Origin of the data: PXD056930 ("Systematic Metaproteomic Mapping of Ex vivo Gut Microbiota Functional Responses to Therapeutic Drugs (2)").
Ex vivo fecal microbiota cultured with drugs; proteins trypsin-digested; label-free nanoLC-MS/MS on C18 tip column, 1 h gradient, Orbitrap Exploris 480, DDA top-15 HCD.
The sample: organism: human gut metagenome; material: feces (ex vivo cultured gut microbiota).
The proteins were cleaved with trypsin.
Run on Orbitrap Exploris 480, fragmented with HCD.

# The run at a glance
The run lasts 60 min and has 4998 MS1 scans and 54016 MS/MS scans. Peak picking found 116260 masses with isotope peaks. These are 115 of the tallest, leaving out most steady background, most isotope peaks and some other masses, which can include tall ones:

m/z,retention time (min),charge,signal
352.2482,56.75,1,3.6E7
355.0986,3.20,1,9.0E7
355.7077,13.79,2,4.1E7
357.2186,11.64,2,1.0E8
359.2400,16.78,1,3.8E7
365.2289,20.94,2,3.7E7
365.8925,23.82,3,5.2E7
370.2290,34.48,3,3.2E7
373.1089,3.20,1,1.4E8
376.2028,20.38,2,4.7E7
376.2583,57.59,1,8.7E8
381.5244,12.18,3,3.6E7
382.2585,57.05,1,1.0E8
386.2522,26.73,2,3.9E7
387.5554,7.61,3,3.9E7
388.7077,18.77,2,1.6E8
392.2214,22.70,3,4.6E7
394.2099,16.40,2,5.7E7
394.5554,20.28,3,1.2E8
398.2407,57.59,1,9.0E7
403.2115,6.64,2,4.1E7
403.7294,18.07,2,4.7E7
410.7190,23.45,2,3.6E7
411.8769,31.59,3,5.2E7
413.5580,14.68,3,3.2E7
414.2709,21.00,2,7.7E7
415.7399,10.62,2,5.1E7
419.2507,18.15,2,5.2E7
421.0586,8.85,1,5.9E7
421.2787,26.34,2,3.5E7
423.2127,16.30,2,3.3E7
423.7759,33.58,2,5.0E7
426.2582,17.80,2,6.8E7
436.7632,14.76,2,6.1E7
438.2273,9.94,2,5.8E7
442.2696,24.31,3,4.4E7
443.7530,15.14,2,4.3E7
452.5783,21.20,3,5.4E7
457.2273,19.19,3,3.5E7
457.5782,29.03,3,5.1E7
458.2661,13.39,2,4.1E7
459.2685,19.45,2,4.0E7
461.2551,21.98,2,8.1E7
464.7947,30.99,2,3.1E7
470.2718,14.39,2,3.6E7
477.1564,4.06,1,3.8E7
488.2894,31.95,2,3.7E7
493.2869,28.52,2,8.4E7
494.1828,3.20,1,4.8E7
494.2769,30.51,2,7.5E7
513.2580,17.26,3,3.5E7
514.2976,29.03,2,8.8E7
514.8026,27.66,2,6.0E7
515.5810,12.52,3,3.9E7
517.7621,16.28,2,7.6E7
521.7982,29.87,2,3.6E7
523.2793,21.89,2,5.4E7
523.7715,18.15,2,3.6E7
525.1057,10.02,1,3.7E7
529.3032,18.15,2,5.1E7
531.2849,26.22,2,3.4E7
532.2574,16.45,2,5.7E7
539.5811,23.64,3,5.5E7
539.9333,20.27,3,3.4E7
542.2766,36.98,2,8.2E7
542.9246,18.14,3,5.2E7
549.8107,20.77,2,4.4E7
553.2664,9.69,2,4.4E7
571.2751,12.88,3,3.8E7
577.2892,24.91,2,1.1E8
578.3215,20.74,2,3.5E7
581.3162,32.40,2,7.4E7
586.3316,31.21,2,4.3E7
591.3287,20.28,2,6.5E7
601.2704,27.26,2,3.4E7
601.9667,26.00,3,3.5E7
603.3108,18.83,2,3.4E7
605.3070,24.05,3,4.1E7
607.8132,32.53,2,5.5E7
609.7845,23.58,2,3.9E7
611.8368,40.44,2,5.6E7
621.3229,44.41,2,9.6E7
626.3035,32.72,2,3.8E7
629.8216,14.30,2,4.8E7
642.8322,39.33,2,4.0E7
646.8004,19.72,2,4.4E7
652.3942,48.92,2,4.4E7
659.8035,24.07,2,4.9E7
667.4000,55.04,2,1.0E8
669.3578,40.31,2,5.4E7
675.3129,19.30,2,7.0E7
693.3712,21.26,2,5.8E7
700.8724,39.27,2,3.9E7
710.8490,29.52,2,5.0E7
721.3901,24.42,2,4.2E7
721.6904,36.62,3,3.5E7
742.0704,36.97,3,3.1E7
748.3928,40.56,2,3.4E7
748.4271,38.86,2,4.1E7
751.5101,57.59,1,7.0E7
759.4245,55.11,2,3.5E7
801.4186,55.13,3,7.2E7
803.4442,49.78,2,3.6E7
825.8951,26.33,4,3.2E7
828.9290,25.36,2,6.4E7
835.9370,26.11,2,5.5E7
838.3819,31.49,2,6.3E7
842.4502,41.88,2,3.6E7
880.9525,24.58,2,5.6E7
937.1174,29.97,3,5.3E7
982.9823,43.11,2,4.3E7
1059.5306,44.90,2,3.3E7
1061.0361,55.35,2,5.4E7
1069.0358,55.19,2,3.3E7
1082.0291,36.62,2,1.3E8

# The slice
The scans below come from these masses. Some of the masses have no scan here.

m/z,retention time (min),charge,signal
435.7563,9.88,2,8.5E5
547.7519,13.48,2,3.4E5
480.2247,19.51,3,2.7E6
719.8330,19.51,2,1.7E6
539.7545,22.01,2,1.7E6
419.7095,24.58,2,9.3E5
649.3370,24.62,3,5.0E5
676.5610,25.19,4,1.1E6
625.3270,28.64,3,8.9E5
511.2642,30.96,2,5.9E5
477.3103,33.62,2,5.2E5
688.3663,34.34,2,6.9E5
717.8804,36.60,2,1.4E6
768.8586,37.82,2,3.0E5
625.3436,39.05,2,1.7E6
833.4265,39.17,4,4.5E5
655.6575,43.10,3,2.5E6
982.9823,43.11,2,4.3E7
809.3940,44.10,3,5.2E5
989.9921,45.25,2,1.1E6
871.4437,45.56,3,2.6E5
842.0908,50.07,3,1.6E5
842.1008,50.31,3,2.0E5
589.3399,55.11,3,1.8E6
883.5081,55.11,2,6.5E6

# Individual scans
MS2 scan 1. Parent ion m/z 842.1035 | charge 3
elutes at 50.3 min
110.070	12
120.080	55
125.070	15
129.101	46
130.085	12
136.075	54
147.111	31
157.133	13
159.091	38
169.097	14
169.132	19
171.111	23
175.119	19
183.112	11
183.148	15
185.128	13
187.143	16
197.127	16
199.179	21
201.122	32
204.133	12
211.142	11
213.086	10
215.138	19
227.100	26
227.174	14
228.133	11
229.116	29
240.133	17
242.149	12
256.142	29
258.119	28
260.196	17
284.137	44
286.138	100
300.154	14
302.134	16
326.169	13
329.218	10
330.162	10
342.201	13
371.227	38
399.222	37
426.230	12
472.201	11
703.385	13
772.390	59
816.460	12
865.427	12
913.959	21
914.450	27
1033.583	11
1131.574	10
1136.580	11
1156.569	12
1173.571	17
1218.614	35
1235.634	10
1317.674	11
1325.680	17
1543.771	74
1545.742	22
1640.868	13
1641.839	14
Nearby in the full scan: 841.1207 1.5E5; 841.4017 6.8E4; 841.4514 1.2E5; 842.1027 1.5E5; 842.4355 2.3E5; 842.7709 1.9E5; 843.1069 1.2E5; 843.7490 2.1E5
Leading candidate: IGDLIDAPWPEVSEDAIKADELK (99%)
Marked peaks: 286.138 is b3+ | 1543.771 is y14+ | 772.390 is y14++ | 129.101 is y1-H2O+ | 159.091 is immonium W | 371.227 is y3-H2O+ | 399.222 is b4+ | 1218.614 is y11+ | 147.111 is y1+ | 171.111 is b2+ | 913.959 is y16++ | 260.196 is y2+ | 300.154 is internal-IDA | 703.385 is y6+ | 326.169 is internal-PEV | 342.201 is internal-DLI | 130.085 is y1-NH3+ | 865.427 is y15++ | 1317.674 is y12+ | 1131.574 is y10+

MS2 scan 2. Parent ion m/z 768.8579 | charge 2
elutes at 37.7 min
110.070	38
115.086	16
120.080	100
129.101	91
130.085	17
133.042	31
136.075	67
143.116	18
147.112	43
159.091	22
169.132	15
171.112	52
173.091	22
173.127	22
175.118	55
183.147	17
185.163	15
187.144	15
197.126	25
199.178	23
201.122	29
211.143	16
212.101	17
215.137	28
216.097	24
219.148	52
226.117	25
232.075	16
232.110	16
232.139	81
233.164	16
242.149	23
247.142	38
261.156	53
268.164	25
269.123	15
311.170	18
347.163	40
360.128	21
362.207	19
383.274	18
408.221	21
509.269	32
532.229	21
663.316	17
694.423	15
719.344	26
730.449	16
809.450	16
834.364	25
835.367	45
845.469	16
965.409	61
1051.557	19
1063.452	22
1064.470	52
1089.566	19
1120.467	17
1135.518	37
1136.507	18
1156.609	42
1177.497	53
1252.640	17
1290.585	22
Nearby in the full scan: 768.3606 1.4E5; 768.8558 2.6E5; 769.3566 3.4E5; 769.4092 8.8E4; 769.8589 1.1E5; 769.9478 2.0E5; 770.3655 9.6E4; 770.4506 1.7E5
Leading candidate: IGAC(+57.02)AVMDC(+57.02)LVN(+0.98)GR (90%)
Marked peaks: 232.139 is y2+ | 965.409 is y8+ | 175.118 is y1+ | 171.112 is b2+ | 1064.470 is y9+ | 347.163 is y3+ | 1135.518 is y10+ | 133.042 is immonium C(cam) | 719.344 is y6+ | 834.364 is y7+ | 242.149 is b3+ | 360.128 is internal-GAC(+57.02)A | 143.116 is a2+

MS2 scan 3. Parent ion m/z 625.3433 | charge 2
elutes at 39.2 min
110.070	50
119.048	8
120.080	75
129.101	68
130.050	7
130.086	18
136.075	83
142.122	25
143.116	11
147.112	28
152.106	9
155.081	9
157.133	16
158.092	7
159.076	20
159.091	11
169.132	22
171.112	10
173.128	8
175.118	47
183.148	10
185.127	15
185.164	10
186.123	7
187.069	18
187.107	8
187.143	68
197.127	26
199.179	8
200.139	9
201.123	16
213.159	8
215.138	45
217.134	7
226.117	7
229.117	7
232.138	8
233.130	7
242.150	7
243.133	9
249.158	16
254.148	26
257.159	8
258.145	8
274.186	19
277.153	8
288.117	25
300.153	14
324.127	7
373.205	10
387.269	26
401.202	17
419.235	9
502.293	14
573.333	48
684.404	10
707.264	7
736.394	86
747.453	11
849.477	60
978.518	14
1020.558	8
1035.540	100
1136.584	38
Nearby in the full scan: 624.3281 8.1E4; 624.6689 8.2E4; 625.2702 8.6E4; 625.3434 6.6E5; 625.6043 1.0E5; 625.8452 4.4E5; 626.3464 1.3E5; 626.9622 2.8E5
Leading candidate: LTGELYADLVR (99%)
Marked peaks: 1035.540 is y9+ | 736.394 is y6+ | 136.075 is immonium Y | 187.143 is a2+ | 849.477 is y7+ | 573.333 is y5+ | 175.118 is y1+ | 215.138 is b2+ | 1136.584 is y10+ | 197.127 is b2-H2O+ | 387.269 is y3+ | 254.148 is b3-H2O+ | 288.117 is internal-TGE | 159.076 is internal-TG | 274.186 is y2+ | 187.069 is internal-GE | 401.202 is b4+ | 249.158 is internal-LY-CO | 201.123 is internal-DL-CO | 300.153 is internal-GEL | 502.293 is y4+ | 978.518 is y8+ | 185.164 is internal-LV-CO | 373.205 is a4+ | 243.133 is internal-EL | 213.159 is internal-LV | 277.153 is internal-LY | 257.159 is y2-NH3+ | 229.117 is internal-DL | 158.092 is y1-NH3+

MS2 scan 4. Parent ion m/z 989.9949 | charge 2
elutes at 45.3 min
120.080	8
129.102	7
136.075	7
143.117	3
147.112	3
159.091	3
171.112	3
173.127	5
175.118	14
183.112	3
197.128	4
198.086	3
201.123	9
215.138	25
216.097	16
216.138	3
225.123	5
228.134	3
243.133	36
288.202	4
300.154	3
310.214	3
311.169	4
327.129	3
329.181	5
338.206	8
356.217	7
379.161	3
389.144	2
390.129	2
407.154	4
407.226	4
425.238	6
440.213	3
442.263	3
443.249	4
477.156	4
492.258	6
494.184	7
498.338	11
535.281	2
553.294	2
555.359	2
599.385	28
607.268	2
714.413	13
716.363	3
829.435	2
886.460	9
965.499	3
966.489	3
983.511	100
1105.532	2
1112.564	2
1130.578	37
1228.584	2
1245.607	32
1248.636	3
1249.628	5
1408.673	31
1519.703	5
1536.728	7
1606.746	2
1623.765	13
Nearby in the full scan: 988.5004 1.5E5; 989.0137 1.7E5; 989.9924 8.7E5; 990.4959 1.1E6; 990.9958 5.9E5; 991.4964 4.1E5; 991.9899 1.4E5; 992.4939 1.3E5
Leading candidate: ELLSQYDFPGDDTPIVR(+14.02) (30%)
Marked peaks: 983.511 is y9+ | 1130.578 is y10+ | 243.133 is b2+ | 1245.607 is y11+ | 1408.673 is y12+ | 599.385 is y5+ | 215.138 is a2+ | 216.097 is internal-SQ | 714.413 is y6+ | 1623.765 is y14+ | 498.338 is y4+ | 886.460 is y8+ | 201.123 is internal-LS | 120.080 is immonium F | 338.206 is b3-H2O+ | 356.217 is b3+ | 494.184 is internal-SQYD | 136.075 is immonium Y | 1536.728 is y13+ | 425.238 is b4-H2O+ | 492.258 is y9++ | 173.127 is internal-LS-CO | 329.181 is internal-LSQ | 1519.703 is y13-NH3+ | 225.123 is b2-H2O+ | 407.154 is internal-QYD | 288.202 is y2+ | 311.169 is internal-LSQ-H2O | 443.249 is b4+ | 183.112 is internal-LS-H2O | 198.086 is internal-SQ-H2O | 966.489 is y9-NH3+ | 310.214 is internal-PIV | 442.263 is internal-LLSQ | 965.499 is y9-H2O+ | 379.161 is internal-SQY | 716.363 is b6-H2O+ | 829.435 is y7+ | 1228.584 is y11-NH3+ | 553.294 is b5-H2O+ | 1606.746 is y14-NH3+ | 1112.564 is y10-H2O+

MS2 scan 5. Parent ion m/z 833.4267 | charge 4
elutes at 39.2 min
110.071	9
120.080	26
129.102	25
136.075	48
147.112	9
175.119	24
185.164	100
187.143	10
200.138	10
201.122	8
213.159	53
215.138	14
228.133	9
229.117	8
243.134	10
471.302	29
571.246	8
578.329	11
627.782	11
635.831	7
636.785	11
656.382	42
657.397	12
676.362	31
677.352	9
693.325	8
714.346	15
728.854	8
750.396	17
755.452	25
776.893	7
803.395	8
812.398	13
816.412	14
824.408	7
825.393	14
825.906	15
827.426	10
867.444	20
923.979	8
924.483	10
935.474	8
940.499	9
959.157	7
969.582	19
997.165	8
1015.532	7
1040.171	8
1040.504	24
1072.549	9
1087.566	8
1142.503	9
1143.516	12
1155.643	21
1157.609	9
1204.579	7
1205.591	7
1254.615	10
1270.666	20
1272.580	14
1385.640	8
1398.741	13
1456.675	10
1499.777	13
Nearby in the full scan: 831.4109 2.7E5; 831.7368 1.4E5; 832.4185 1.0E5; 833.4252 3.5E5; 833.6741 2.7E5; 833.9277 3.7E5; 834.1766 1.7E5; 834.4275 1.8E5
Leading candidate: VLEN(+0.98)AEGDRTTPSIIAYTQDGETLVGQPAKR (55%); or VLENAEGDRTTPSIIAYTQDGETLVGQPAKR via the M+1 peak (25%)
Marked peaks, assuming the first: 185.164 is a2+ | 213.159 is b2+ | 136.075 is immonium Y | 656.382 is y6+ | 471.302 is y4+ | 755.452 is y7+ | 175.119 is y1+ | 1040.504 is y29+++ isotope | 1155.643 is y11+ | 1270.666 is y12+ | 867.444 is y16++ | 969.582 is y9+ | 750.396 is y14++ | 825.906 is b16-H2O++ | 215.138 is internal-TL | 1499.777 is y14+ | 1398.741 is y13+ | 578.329 is y11++ | 200.138 is internal-AK | 187.143 is internal-TL-CO | 243.134 is internal-LE | 924.483 is y17++ isotope | 201.122 is internal-SI | 1040.171 is y29+++ | 923.979 is y17++ | 997.165 is y28+++ | 1015.532 is y19-NH3++ | 635.831 is y12++

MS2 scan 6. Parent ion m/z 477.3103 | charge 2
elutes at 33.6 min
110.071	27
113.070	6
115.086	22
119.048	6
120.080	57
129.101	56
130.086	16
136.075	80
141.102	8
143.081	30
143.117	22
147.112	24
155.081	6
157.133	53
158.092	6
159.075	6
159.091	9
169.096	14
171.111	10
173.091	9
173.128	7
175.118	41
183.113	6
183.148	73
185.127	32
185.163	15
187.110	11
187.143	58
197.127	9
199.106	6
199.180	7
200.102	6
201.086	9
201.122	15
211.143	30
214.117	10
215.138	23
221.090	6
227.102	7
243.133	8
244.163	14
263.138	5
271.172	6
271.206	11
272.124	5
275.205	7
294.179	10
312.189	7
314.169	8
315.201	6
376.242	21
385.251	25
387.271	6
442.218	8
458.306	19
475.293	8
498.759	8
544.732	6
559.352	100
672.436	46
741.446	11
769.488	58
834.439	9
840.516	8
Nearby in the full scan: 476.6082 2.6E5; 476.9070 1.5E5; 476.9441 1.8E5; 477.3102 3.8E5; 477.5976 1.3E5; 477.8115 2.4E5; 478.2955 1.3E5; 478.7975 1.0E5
Leading candidate: LAPLTAVIR (85%); or IAPLTAVIR (15%)
Marked peaks, assuming the first: 559.352 is y5+ | 769.488 is y7+ | 157.133 is a2+ | 672.436 is y6+ | 175.118 is y1+ | 185.127 is b2+ | 385.251 is y7++ | 376.242 is y7-H2O++ | 458.306 is y4+ | 294.179 is internal-PLT-H2O | 312.189 is internal-PLT | 271.172 is y2-NH3+ | 158.092 is y1-NH3+ | 387.271 is y3+

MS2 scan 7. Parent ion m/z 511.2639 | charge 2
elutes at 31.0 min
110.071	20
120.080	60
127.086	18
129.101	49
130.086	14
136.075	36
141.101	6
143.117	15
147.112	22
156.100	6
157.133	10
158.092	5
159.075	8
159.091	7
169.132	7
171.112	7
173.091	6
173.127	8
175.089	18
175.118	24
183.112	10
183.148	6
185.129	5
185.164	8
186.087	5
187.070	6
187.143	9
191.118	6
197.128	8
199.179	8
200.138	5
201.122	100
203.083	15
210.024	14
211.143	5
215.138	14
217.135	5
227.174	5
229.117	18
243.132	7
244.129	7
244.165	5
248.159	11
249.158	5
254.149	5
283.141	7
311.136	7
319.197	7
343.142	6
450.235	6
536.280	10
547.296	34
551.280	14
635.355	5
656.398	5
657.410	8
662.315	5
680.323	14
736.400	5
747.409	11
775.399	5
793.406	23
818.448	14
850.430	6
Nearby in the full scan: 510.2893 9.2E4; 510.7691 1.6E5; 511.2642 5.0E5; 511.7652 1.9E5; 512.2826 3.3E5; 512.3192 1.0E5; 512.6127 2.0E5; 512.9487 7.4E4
Leading candidate: DILETMATK (99%)
Marked peaks: 201.122 is a2+ | 129.101 is y1-H2O+ | 793.406 is y7+ | 147.112 is y1+ | 229.117 is b2+ | 130.086 is y1-NH3+ | 680.323 is y6+ | 551.280 is y5+ | 248.159 is y2+ | 319.197 is y3+ | 450.235 is y4+ | 775.399 is y7-H2O+ | 662.315 is y6-H2O+

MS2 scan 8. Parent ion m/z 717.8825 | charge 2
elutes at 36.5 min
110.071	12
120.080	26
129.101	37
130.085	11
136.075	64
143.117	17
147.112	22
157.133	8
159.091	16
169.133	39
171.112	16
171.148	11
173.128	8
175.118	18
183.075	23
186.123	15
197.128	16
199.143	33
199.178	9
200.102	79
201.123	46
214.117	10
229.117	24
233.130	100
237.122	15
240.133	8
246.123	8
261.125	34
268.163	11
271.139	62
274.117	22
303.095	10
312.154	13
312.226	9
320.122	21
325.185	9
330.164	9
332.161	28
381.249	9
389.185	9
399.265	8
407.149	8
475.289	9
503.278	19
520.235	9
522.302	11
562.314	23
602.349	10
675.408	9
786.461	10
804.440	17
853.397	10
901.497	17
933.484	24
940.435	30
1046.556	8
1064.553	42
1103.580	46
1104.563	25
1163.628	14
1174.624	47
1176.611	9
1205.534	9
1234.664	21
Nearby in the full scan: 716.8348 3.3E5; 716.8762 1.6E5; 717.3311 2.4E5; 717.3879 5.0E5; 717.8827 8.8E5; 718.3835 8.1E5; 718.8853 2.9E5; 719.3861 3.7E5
Leading candidate: M(+15.99)IAGLEEISGGTLK (99%)
Marked peaks: 233.130 is a2+ | 1174.624 is y12+ | 1103.580 is y11+ | 129.101 is y1-H2O+ | 261.125 is b2+ | 332.161 is b3+ | 933.484 is y9+ | 562.314 is y6+ | 147.112 is y1+ | 804.440 is y8+ | 197.128 is b2-CH4SO+ | 268.163 is b3-CH4SO+ | 130.085 is y1-NH3+ | 389.185 is b4+ | 675.408 is y7+ | 325.185 is b4-CH4SO+ | 475.289 is y5+ | 1046.556 is y10+
Probable second peptide in the scan: DLTYSESDFLSR, charge 2, m/z 716.83; its peaks: 175.118 is y1+ | 229.117 is b2+ | 330.164 is b3+ | 522.302 is y4+ | 853.397 is y7+ | 940.435 is y8+

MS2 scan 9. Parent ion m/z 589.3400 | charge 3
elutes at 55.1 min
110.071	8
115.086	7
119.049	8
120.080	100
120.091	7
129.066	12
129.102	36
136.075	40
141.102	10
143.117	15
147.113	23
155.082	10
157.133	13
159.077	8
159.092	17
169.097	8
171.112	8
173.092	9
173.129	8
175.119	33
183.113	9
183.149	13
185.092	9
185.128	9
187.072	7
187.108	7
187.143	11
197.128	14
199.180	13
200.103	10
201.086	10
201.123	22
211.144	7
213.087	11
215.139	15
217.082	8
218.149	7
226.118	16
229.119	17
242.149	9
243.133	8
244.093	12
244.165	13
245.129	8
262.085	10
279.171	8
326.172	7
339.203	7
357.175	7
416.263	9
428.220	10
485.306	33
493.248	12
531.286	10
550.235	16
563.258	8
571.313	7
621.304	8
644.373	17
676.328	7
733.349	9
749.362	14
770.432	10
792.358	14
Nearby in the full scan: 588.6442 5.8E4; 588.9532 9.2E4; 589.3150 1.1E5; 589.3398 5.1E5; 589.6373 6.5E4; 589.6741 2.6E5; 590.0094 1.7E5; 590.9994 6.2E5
Leading candidate: AGDLAIQTLIDAVPQIK (90%)
Marked peaks: 129.102 is y1-H2O+ | 485.306 is y4+ | 147.113 is y1+ | 129.066 is b2+ | 244.093 is b3+ | 770.432 is y7+ | 428.220 is b5+ | 357.175 is b4+

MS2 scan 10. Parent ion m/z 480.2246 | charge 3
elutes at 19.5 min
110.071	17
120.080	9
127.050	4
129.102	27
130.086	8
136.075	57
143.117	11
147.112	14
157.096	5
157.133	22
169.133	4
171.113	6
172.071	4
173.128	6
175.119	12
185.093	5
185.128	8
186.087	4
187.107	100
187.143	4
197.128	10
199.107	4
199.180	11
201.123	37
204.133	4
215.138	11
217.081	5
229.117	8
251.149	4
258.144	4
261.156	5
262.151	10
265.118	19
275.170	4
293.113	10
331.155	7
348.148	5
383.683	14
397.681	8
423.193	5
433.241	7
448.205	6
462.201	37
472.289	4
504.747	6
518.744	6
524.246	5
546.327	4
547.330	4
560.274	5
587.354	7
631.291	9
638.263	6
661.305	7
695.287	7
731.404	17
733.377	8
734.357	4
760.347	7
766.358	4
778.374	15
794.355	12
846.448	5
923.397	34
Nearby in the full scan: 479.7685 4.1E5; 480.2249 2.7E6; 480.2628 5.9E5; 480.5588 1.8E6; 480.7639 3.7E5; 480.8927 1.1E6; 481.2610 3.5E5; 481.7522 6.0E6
Leading candidate: YEAHHGVEITDPA (99%)
Marked peaks: 187.107 is y2+ | 136.075 is immonium Y | 201.123 is internal-VE-CO | 462.201 is b8++ | 923.397 is b8+ | 129.102 is internal-GV-CO | 265.118 is a2+ | 110.071 is immonium H | 794.355 is b7+ | 215.138 is internal-IT | 197.128 is internal-IT-H2O | 293.113 is b2+ | 229.117 is internal-VE | 397.681 is b7++ | 695.287 is b6+ | 518.744 is b9++ | 638.263 is b5+ | 157.096 is internal-GV | 348.148 is b6++ | 217.081 is internal-TD | 187.143 is internal-IT-CO | 766.358 is a7+

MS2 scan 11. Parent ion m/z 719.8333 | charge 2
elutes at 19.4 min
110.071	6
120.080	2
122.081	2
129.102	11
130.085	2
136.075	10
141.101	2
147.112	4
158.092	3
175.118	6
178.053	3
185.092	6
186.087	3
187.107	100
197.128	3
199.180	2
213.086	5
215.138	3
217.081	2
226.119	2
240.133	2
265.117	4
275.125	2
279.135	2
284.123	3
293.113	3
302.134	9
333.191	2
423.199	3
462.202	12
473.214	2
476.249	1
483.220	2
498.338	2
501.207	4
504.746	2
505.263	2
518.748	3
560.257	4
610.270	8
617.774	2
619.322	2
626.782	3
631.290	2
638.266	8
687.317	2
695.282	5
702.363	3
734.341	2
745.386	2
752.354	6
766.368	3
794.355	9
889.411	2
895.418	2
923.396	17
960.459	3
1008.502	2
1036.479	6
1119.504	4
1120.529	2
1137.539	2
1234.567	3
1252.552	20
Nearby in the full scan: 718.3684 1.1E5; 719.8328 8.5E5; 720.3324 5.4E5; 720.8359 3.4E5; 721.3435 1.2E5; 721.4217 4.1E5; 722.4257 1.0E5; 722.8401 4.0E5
The same neutral mass as scan 10, at another charge and at about the same time. Recurring here: scan 10's b2+, b5+, b6+, b7+, b8+, b8++, b9++ and y2+.
Leading candidate: YEAHHGVEITDPA (99%)
Marked peaks: 187.107 is y2+ | 1252.552 is b11+ | 923.396 is b8+ | 462.202 is b8++ | 136.075 is immonium Y | 794.355 is b7+ | 302.134 is y3+ | 638.266 is b5+ | 610.270 is a5+ | 1036.479 is b9+ | 185.092 is internal-DP-CO | 110.071 is immonium H | 213.086 is internal-DP | 695.282 is b6+ | 501.207 is b4+ | 560.257 is b10-H2O++ | 265.117 is a2+ | 423.199 is internal-HGVE | 215.138 is internal-IT | 293.113 is b2+ | 197.128 is internal-IT-H2O | 518.748 is b9++ | 284.123 is y3-H2O+ | 626.782 is b11++ | 473.214 is a4+ | 617.774 is b11-H2O++ | 275.125 is internal-HH | 217.081 is internal-TD | 1137.539 is b10+

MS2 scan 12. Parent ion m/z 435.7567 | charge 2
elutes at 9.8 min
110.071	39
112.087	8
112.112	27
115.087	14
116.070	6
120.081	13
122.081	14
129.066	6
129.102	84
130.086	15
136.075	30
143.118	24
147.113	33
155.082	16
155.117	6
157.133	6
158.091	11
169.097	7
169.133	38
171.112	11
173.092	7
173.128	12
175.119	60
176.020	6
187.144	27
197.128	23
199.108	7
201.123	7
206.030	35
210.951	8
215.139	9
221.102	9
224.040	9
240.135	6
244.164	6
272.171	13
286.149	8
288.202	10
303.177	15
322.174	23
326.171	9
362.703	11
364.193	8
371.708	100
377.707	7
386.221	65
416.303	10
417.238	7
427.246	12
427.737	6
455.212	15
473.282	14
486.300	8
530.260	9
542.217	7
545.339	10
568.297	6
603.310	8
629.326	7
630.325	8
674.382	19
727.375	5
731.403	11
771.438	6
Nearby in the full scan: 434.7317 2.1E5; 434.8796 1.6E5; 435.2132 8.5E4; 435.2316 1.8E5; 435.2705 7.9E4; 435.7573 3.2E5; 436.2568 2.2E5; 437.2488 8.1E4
Leading candidate: VPEEKLR (85%); or VPERLEK (10%)
Marked peaks, assuming the first: 386.221 is y6++ | 175.119 is y1+ | 169.133 is a2+ | 197.128 is b2+ | 674.382 is y5+ | 455.212 is b4+ | 427.246 is prec-NH3++ | 158.091 is y1-NH3+ | 288.202 is y2+ | 545.339 is y4+ | 326.171 is b3+ | 112.087 is immonium R-NH3 | 377.707 is y6-NH3++ | 771.438 is y6+

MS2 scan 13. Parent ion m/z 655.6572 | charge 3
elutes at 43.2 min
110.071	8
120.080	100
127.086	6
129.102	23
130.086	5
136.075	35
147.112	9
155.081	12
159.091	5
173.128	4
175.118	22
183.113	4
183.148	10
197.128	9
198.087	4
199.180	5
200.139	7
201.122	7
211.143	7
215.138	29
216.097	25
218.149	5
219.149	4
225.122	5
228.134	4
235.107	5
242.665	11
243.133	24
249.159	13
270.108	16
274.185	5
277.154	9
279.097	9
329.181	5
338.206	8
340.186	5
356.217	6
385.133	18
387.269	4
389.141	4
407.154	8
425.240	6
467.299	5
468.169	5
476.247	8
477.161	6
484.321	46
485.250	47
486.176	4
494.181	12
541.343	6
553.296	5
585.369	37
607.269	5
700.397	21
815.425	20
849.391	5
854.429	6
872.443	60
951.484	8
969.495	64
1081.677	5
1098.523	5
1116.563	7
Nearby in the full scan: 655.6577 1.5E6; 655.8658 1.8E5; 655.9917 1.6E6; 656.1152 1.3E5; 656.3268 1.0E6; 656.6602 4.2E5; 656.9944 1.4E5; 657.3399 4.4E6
Leading candidate: ELLSQYDFPGDDTPIVR (99%)
Marked peaks: 120.080 is immonium F | 969.495 is y9+ | 872.443 is y8+ | 485.250 is y9++ | 484.321 is y4+ | 585.369 is y5+ | 136.075 is immonium Y | 215.138 is a2+ | 216.097 is internal-SQ | 243.133 is b2+ | 175.118 is y1+ | 700.397 is y6+ | 815.425 is y7+ | 385.133 is internal-PGDD | 270.108 is internal-PGD | 155.081 is internal-PG | 242.665 is y4++ | 183.148 is internal-PI-CO | 279.097 is internal-YD | 407.154 is internal-QYD | 338.206 is b3-H2O+ | 951.484 is y9-H2O+ | 476.247 is y9-H2O++ | 201.122 is internal-LS | 1116.563 is y10+ | 211.143 is internal-PI | 425.240 is b4-H2O+ | 127.086 is internal-PG-CO | 356.217 is b3+ | 854.429 is y8-H2O+ | 225.122 is b2-H2O+ | 849.391 is b7+ | 467.299 is y4-NH3+ | 274.185 is y2+ | 553.296 is b5-H2O+ | 329.181 is internal-LSQ | 387.269 is y3+ | 173.128 is internal-LS-CO | 198.087 is internal-SQ-H2O | 183.113 is internal-LS-H2O

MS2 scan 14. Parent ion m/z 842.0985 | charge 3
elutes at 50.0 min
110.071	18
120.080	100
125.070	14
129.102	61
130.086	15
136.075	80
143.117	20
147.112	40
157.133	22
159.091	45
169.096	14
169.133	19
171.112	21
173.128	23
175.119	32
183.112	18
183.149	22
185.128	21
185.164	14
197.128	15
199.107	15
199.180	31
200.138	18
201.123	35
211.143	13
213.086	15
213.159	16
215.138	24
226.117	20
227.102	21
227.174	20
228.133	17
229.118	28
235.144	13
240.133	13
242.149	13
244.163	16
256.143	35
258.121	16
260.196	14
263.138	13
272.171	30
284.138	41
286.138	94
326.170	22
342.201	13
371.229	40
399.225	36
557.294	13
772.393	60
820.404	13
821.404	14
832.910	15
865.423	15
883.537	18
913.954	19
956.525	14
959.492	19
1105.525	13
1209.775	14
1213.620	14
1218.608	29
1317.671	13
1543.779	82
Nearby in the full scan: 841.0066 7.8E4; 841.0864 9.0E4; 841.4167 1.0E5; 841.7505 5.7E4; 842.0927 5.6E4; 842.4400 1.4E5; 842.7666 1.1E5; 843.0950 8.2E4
The same precursor as scan 1 and at about the same time. Recurring here: that scan's y1+, y2+, y11+, y12+, y14+, y14++, y15++ and y16++.
Leading candidate: IGDLIDAPWPEVSEDAIKADELK (90%)
Marked peaks: 286.138 is b3+ | 1543.779 is y14+ | 129.102 is y1-H2O+ | 772.393 is y14++ | 159.091 is immonium W | 147.112 is y1+ | 371.229 is y3-H2O+ | 399.225 is b4+ | 1218.608 is y11+ | 326.170 is internal-PEV | 171.112 is b2+ | 143.117 is a2+ | 913.954 is y16++ | 130.086 is y1-NH3+ | 865.423 is y15++ | 260.196 is y2+ | 342.201 is internal-DLI | 557.294 is y5-H2O+ | 1317.671 is y12+

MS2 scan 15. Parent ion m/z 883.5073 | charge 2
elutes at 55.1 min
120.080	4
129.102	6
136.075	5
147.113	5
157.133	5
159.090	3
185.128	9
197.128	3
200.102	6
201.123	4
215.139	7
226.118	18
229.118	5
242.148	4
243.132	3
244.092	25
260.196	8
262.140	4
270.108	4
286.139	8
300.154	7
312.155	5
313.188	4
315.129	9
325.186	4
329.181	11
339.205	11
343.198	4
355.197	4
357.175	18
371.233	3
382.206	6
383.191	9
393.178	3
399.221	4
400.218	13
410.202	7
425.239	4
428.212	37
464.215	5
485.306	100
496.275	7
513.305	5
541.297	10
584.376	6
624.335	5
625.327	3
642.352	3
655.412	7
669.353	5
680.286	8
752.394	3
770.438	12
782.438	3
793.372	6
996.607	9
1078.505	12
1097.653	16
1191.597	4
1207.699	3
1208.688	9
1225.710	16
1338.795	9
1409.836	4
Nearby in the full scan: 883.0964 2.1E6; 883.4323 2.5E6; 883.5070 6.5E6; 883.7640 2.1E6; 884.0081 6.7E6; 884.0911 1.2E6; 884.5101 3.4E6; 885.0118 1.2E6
Same neutral mass as scan 9, in a different charge state and at about the same time. The peaks in common include that scan's b3+, b4+, b5+, y1+, y4+ and y7+.
Leading candidate: AGDLAIQTLIDAVPQIK (99%)
Marked peaks: 485.306 is y4+ | 428.212 is b5+ | 244.092 is b3+ | 226.118 is internal-PQ | 357.175 is b4+ | 1097.653 is y10+ | 1225.710 is y11+ | 400.218 is a5+ | 770.438 is y7+ | 329.181 is a4+ | 339.205 is internal-PQI | 541.297 is b6+ | 1338.795 is y12+ | 185.128 is internal-LA | 996.607 is y9+ | 383.191 is internal-DAVP | 1208.688 is y11-NH3+ | 260.196 is y2+ | 286.139 is internal-GDL | 655.412 is y6+ | 215.139 is internal-TL | 300.154 is internal-DLA | 410.202 is b5-H2O+ | 584.376 is y5+ | 129.102 is y1-H2O+ | 147.113 is y1+ | 669.353 is b7+ | 513.305 is a6+ | 157.133 is internal-LA-CO | 229.118 is internal-DL | 242.148 is internal-IQ | 1409.836 is y13+ | 399.221 is internal-IDAV | 313.188 is internal-AIQ | 343.198 is internal-IQT | 325.186 is internal-VPQ | 201.123 is internal-DL-CO | 752.394 is b8-H2O+ | 1207.699 is y11-H2O+ | 197.128 is internal-VP

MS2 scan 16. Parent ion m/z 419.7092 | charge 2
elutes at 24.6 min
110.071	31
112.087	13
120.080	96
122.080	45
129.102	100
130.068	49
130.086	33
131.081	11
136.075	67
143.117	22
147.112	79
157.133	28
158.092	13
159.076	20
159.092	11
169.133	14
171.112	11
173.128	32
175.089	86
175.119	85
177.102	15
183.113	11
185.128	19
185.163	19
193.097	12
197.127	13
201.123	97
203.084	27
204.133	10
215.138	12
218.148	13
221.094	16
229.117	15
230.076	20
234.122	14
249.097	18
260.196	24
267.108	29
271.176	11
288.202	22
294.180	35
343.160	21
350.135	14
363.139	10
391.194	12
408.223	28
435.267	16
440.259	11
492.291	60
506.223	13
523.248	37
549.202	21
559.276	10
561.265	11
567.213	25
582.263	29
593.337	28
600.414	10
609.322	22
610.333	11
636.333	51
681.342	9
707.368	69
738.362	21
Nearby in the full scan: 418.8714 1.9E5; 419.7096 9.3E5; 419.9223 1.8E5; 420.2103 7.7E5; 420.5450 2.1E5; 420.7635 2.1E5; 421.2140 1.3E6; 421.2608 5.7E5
Leading candidate: MAIDNFK (99%)
Marked peaks: 129.102 is y1-H2O+ | 120.080 is immonium F | 175.089 is a2+ | 147.112 is y1+ | 707.368 is y6+ | 636.333 is y5+ | 523.248 is y4+ | 294.180 is y2+ | 130.086 is y1-NH3+ | 408.223 is y3+ | 203.084 is b2+ | 343.160 is internal-IDN | 506.223 is y4-NH3+ | 391.194 is y3-NH3+

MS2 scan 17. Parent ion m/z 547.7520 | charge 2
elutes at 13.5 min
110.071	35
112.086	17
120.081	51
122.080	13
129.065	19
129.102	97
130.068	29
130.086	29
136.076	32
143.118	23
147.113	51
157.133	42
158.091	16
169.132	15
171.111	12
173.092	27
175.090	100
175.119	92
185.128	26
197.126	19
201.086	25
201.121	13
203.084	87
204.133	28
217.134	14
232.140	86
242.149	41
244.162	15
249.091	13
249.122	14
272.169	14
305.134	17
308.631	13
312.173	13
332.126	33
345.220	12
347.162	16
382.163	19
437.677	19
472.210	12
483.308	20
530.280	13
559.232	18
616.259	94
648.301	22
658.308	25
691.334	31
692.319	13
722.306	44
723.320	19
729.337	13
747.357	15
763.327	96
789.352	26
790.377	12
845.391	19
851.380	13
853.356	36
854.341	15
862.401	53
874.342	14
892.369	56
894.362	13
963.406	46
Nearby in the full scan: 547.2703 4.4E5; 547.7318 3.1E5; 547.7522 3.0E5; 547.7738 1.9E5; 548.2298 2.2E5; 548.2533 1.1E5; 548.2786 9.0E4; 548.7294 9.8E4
Leading candidate: AGLMDM(+15.99)QQGK (98%)
Marked peaks: 129.102 is y1-H2O+ | 763.327 is b7+ | 147.113 is y1+ | 722.306 is y6+ | 242.149 is b3+ | 853.356 is y7+ | 130.086 is y1-NH3+ | 204.133 is y2+ | 789.352 is y7-CH4SO+ | 129.065 is b2+ | 874.342 is b8-NH3+
Probable second peptide in the scan: MAEFGSC(+57.02)HR, charge 2, m/z 547.73; its peaks: 175.119 is y1+ | 203.084 is b2+ | 332.126 is b3+ | 472.210 is y3+ | 616.259 is y5+ | 892.369 is y7+ | 963.406 is y8+

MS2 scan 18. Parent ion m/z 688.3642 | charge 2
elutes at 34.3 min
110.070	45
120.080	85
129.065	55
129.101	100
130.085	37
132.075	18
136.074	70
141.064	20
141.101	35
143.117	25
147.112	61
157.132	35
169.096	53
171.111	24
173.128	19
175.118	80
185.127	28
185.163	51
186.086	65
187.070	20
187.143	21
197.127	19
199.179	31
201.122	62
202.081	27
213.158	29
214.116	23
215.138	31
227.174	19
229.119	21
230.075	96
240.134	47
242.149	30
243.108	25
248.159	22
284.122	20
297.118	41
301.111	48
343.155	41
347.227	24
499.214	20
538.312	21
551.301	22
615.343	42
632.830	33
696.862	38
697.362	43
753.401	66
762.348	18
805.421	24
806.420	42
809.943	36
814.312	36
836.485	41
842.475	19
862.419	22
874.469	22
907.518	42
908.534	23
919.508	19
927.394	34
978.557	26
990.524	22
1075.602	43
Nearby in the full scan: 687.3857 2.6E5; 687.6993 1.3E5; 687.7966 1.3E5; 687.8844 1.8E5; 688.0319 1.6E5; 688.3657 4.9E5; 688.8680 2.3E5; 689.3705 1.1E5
Leading candidate: AGGDPAAFATAVVTK (99%)
Marked peaks: 129.101 is y1-H2O+ | 230.075 is internal-GGD | 120.080 is immonium F | 186.086 is b3+ | 147.112 is y1+ | 129.065 is b2+ | 301.111 is b4+ | 240.134 is internal-PAA | 1075.602 is y11+ | 907.518 is y9+ | 836.485 is y8+ | 130.085 is y1-NH3+ | 978.557 is y10+ | 347.227 is y3+ | 248.159 is y2+ | 538.312 is y11++ | 284.122 is internal-DPA

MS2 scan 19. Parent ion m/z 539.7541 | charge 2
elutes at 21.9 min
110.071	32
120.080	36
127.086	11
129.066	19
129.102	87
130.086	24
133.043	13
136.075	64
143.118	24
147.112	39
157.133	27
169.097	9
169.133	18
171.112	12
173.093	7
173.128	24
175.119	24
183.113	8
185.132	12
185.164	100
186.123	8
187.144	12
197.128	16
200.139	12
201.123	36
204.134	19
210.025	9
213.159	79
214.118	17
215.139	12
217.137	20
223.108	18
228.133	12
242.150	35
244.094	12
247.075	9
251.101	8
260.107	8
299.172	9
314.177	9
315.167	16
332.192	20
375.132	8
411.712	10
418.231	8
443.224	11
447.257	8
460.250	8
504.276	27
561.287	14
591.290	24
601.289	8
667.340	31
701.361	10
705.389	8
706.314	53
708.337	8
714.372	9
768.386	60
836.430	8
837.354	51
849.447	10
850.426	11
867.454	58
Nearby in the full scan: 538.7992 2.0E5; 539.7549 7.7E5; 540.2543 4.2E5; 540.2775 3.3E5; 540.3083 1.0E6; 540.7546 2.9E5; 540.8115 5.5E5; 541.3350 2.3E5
Against scan 17, this peptide measures about 16.00 Da lighter. The peaks in common include scan 17's b2+, b3+, y1+ and y2+. Moved by the same mass: that scan's y6+ to 706.314, y7+ to 837.354.
Leading candidate: AGLMDMQQGK (99%)
Marked peaks: 129.102 is y1-H2O+ | 706.314 is y6+ | 837.354 is y7+ | 147.112 is y1+ | 242.150 is b3+ | 591.290 is y5+ | 130.086 is y1-NH3+ | 332.192 is y3+ | 129.066 is b2+ | 204.134 is y2+ | 315.167 is y3-NH3+ | 443.224 is y4-NH3+ | 460.250 is y4+ | 186.123 is y2-H2O+ | 375.132 is internal-DMQ

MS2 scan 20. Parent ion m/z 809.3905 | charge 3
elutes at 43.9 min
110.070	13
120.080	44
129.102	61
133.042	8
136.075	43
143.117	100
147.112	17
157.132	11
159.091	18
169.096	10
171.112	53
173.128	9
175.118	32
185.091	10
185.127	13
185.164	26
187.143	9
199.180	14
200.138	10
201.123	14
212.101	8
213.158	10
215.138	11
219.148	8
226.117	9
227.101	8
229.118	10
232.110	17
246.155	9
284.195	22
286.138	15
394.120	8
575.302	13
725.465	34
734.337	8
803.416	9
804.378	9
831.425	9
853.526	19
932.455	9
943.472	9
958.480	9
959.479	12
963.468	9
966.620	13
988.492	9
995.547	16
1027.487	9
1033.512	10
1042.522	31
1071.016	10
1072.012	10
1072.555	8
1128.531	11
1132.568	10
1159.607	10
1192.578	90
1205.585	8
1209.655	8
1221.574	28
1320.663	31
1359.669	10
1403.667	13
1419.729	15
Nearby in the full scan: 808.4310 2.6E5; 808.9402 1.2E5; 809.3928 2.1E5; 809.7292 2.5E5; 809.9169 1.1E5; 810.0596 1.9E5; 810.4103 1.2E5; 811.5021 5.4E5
Leading candidate: GLDSGADDYLVKPYELDELSAR (90%)
Marked peaks: 143.117 is a2+ | 1192.578 is y10+ | 171.112 is b2+ | 136.075 is immonium Y | 175.118 is y1+ | 1320.663 is y11+ | 1419.729 is y12+ | 286.138 is b3+ | 575.302 is y5+ | 1128.531 is y20++ | 1071.016 is y19++ | 803.416 is y7+ | 246.155 is y2+ | 963.468 is y16++ | 1027.487 is y18++ | 932.455 is y8+ | 394.120 is internal-DDY

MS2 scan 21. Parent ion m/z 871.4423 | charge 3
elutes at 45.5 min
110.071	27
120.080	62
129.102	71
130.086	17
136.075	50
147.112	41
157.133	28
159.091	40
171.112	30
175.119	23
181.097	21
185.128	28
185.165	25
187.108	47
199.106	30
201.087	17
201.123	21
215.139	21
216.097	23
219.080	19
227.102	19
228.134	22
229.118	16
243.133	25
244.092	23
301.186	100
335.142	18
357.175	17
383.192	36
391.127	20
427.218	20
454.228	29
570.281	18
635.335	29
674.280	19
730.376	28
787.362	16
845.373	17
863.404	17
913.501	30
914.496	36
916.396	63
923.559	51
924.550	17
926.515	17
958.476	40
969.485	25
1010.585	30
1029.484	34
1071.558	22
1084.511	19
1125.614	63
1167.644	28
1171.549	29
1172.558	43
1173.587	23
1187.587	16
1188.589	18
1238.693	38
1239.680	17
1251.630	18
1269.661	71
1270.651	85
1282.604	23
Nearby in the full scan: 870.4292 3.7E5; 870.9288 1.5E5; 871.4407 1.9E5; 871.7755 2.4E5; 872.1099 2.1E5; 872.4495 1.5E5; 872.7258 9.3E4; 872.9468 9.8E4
Leading candidate: ALAEC(+57.02)ELEIVSQPTIDITQAEPGK (90%)
Marked peaks: 301.186 is y3+ | 1269.661 is y12+ | 129.102 is y1-H2O+ | 916.396 is b8+ | 187.108 is y2-NH3+ | 147.112 is y1+ | 958.476 is y9+ | 1029.484 is b9+ | 635.335 is y12++ | 185.128 is b2+ | 730.376 is y7+ | 157.133 is a2+ | 1071.558 is y10+ | 427.218 is internal-PTID | 674.280 is b6+ | 130.086 is y1-NH3+ | 357.175 is y7-NH3++ | 787.362 is b7+

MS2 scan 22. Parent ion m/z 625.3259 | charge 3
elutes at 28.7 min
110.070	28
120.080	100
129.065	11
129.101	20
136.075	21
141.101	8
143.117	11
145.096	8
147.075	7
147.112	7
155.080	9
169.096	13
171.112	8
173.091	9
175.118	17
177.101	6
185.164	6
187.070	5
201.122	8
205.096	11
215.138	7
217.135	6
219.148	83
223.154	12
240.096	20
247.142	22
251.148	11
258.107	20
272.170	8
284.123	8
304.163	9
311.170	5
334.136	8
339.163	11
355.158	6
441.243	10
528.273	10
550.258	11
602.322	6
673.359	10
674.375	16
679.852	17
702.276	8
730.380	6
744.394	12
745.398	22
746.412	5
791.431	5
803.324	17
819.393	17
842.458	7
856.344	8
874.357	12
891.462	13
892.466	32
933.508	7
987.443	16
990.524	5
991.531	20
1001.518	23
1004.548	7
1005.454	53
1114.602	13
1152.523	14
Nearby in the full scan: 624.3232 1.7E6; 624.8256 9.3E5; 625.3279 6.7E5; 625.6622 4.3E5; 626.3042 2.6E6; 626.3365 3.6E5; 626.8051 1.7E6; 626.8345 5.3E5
Leading candidate: ATELTPEQAAALKPYDR (90%)
Marked peaks: 136.075 is immonium Y | 679.852 is y12++ | 175.118 is y1+ | 1114.602 is y10-H2O+ | 550.258 is y4+ | 155.080 is b2-H2O+ | 173.091 is b2+ | 284.123 is b3-H2O+ | 145.096 is a2+ | 933.508 is y8+ | 1004.548 is y9+ | 730.380 is y13++ | 791.431 is y6+

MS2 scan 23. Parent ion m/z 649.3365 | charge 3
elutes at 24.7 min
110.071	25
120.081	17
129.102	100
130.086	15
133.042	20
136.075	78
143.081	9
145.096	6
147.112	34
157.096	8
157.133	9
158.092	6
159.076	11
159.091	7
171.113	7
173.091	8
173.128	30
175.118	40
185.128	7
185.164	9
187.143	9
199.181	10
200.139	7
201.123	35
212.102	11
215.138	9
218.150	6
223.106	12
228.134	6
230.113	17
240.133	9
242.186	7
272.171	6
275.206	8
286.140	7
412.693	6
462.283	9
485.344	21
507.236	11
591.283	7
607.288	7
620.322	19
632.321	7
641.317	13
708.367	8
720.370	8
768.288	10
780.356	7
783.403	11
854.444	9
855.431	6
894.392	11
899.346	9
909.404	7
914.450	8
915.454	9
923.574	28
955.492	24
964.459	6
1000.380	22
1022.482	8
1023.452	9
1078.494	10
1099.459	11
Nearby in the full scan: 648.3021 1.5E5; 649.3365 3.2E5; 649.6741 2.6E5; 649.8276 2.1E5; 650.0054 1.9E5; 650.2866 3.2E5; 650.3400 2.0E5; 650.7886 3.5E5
Leading candidate: KC(+57.02)FAIC(+57.02)NEPNVQPLKK (99%)
Marked peaks: 129.102 is y1-H2O+ | 147.112 is y1+ | 923.574 is y8+ | 485.344 is y4+ | 133.042 is immonium C(cam) | 620.322 is b5+ | 120.081 is immonium F | 130.086 is y1-NH3+ | 507.236 is b4+ | 894.392 is b7+ | 1023.452 is b8+ | 462.283 is y8++ | 275.206 is y2+ | 780.356 is b6+

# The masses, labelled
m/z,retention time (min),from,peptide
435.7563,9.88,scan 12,VPEEKLR
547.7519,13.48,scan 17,AGLMDM(+15.99)QQGK
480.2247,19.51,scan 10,YEAHHGVEITDPA
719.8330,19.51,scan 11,YEAHHGVEITDPA
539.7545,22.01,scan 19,AGLMDMQQGK
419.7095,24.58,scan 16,MAIDNFK
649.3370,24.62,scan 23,KC(+57.02)FAIC(+57.02)NEPNVQPLKK
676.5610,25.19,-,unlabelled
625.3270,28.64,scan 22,ATELTPEQAAALKPYDR
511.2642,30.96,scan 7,DILETMATK
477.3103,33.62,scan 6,LAPLTAVIR
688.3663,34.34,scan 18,AGGDPAAFATAVVTK
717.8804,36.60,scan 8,M(+15.99)IAGLEEISGGTLK
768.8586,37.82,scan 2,IGAC(+57.02)AVMDC(+57.02)LVN(+0.98)GR
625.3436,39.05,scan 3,LTGELYADLVR
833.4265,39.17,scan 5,VLEN(+0.98)AEGDRTTPSIIAYTQDGETLVGQPAKR (uncertain)
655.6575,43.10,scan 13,ELLSQYDFPGDDTPIVR
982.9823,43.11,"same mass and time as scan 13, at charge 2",ELLSQYDFPGDDTPIVR
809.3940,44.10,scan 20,GLDSGADDYLVKPYELDELSAR
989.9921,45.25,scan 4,ELLSQYDFPGDDTPIVR(+14.02) (only a guess)
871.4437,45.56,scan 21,ALAEC(+57.02)ELEIVSQPTIDITQAEPGK
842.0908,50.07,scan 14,IGDLIDAPWPEVSEDAIKADELK
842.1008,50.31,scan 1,IGDLIDAPWPEVSEDAIKADELK
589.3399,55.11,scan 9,AGDLAIQTLIDAVPQIK
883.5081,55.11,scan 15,AGDLAIQTLIDAVPQIK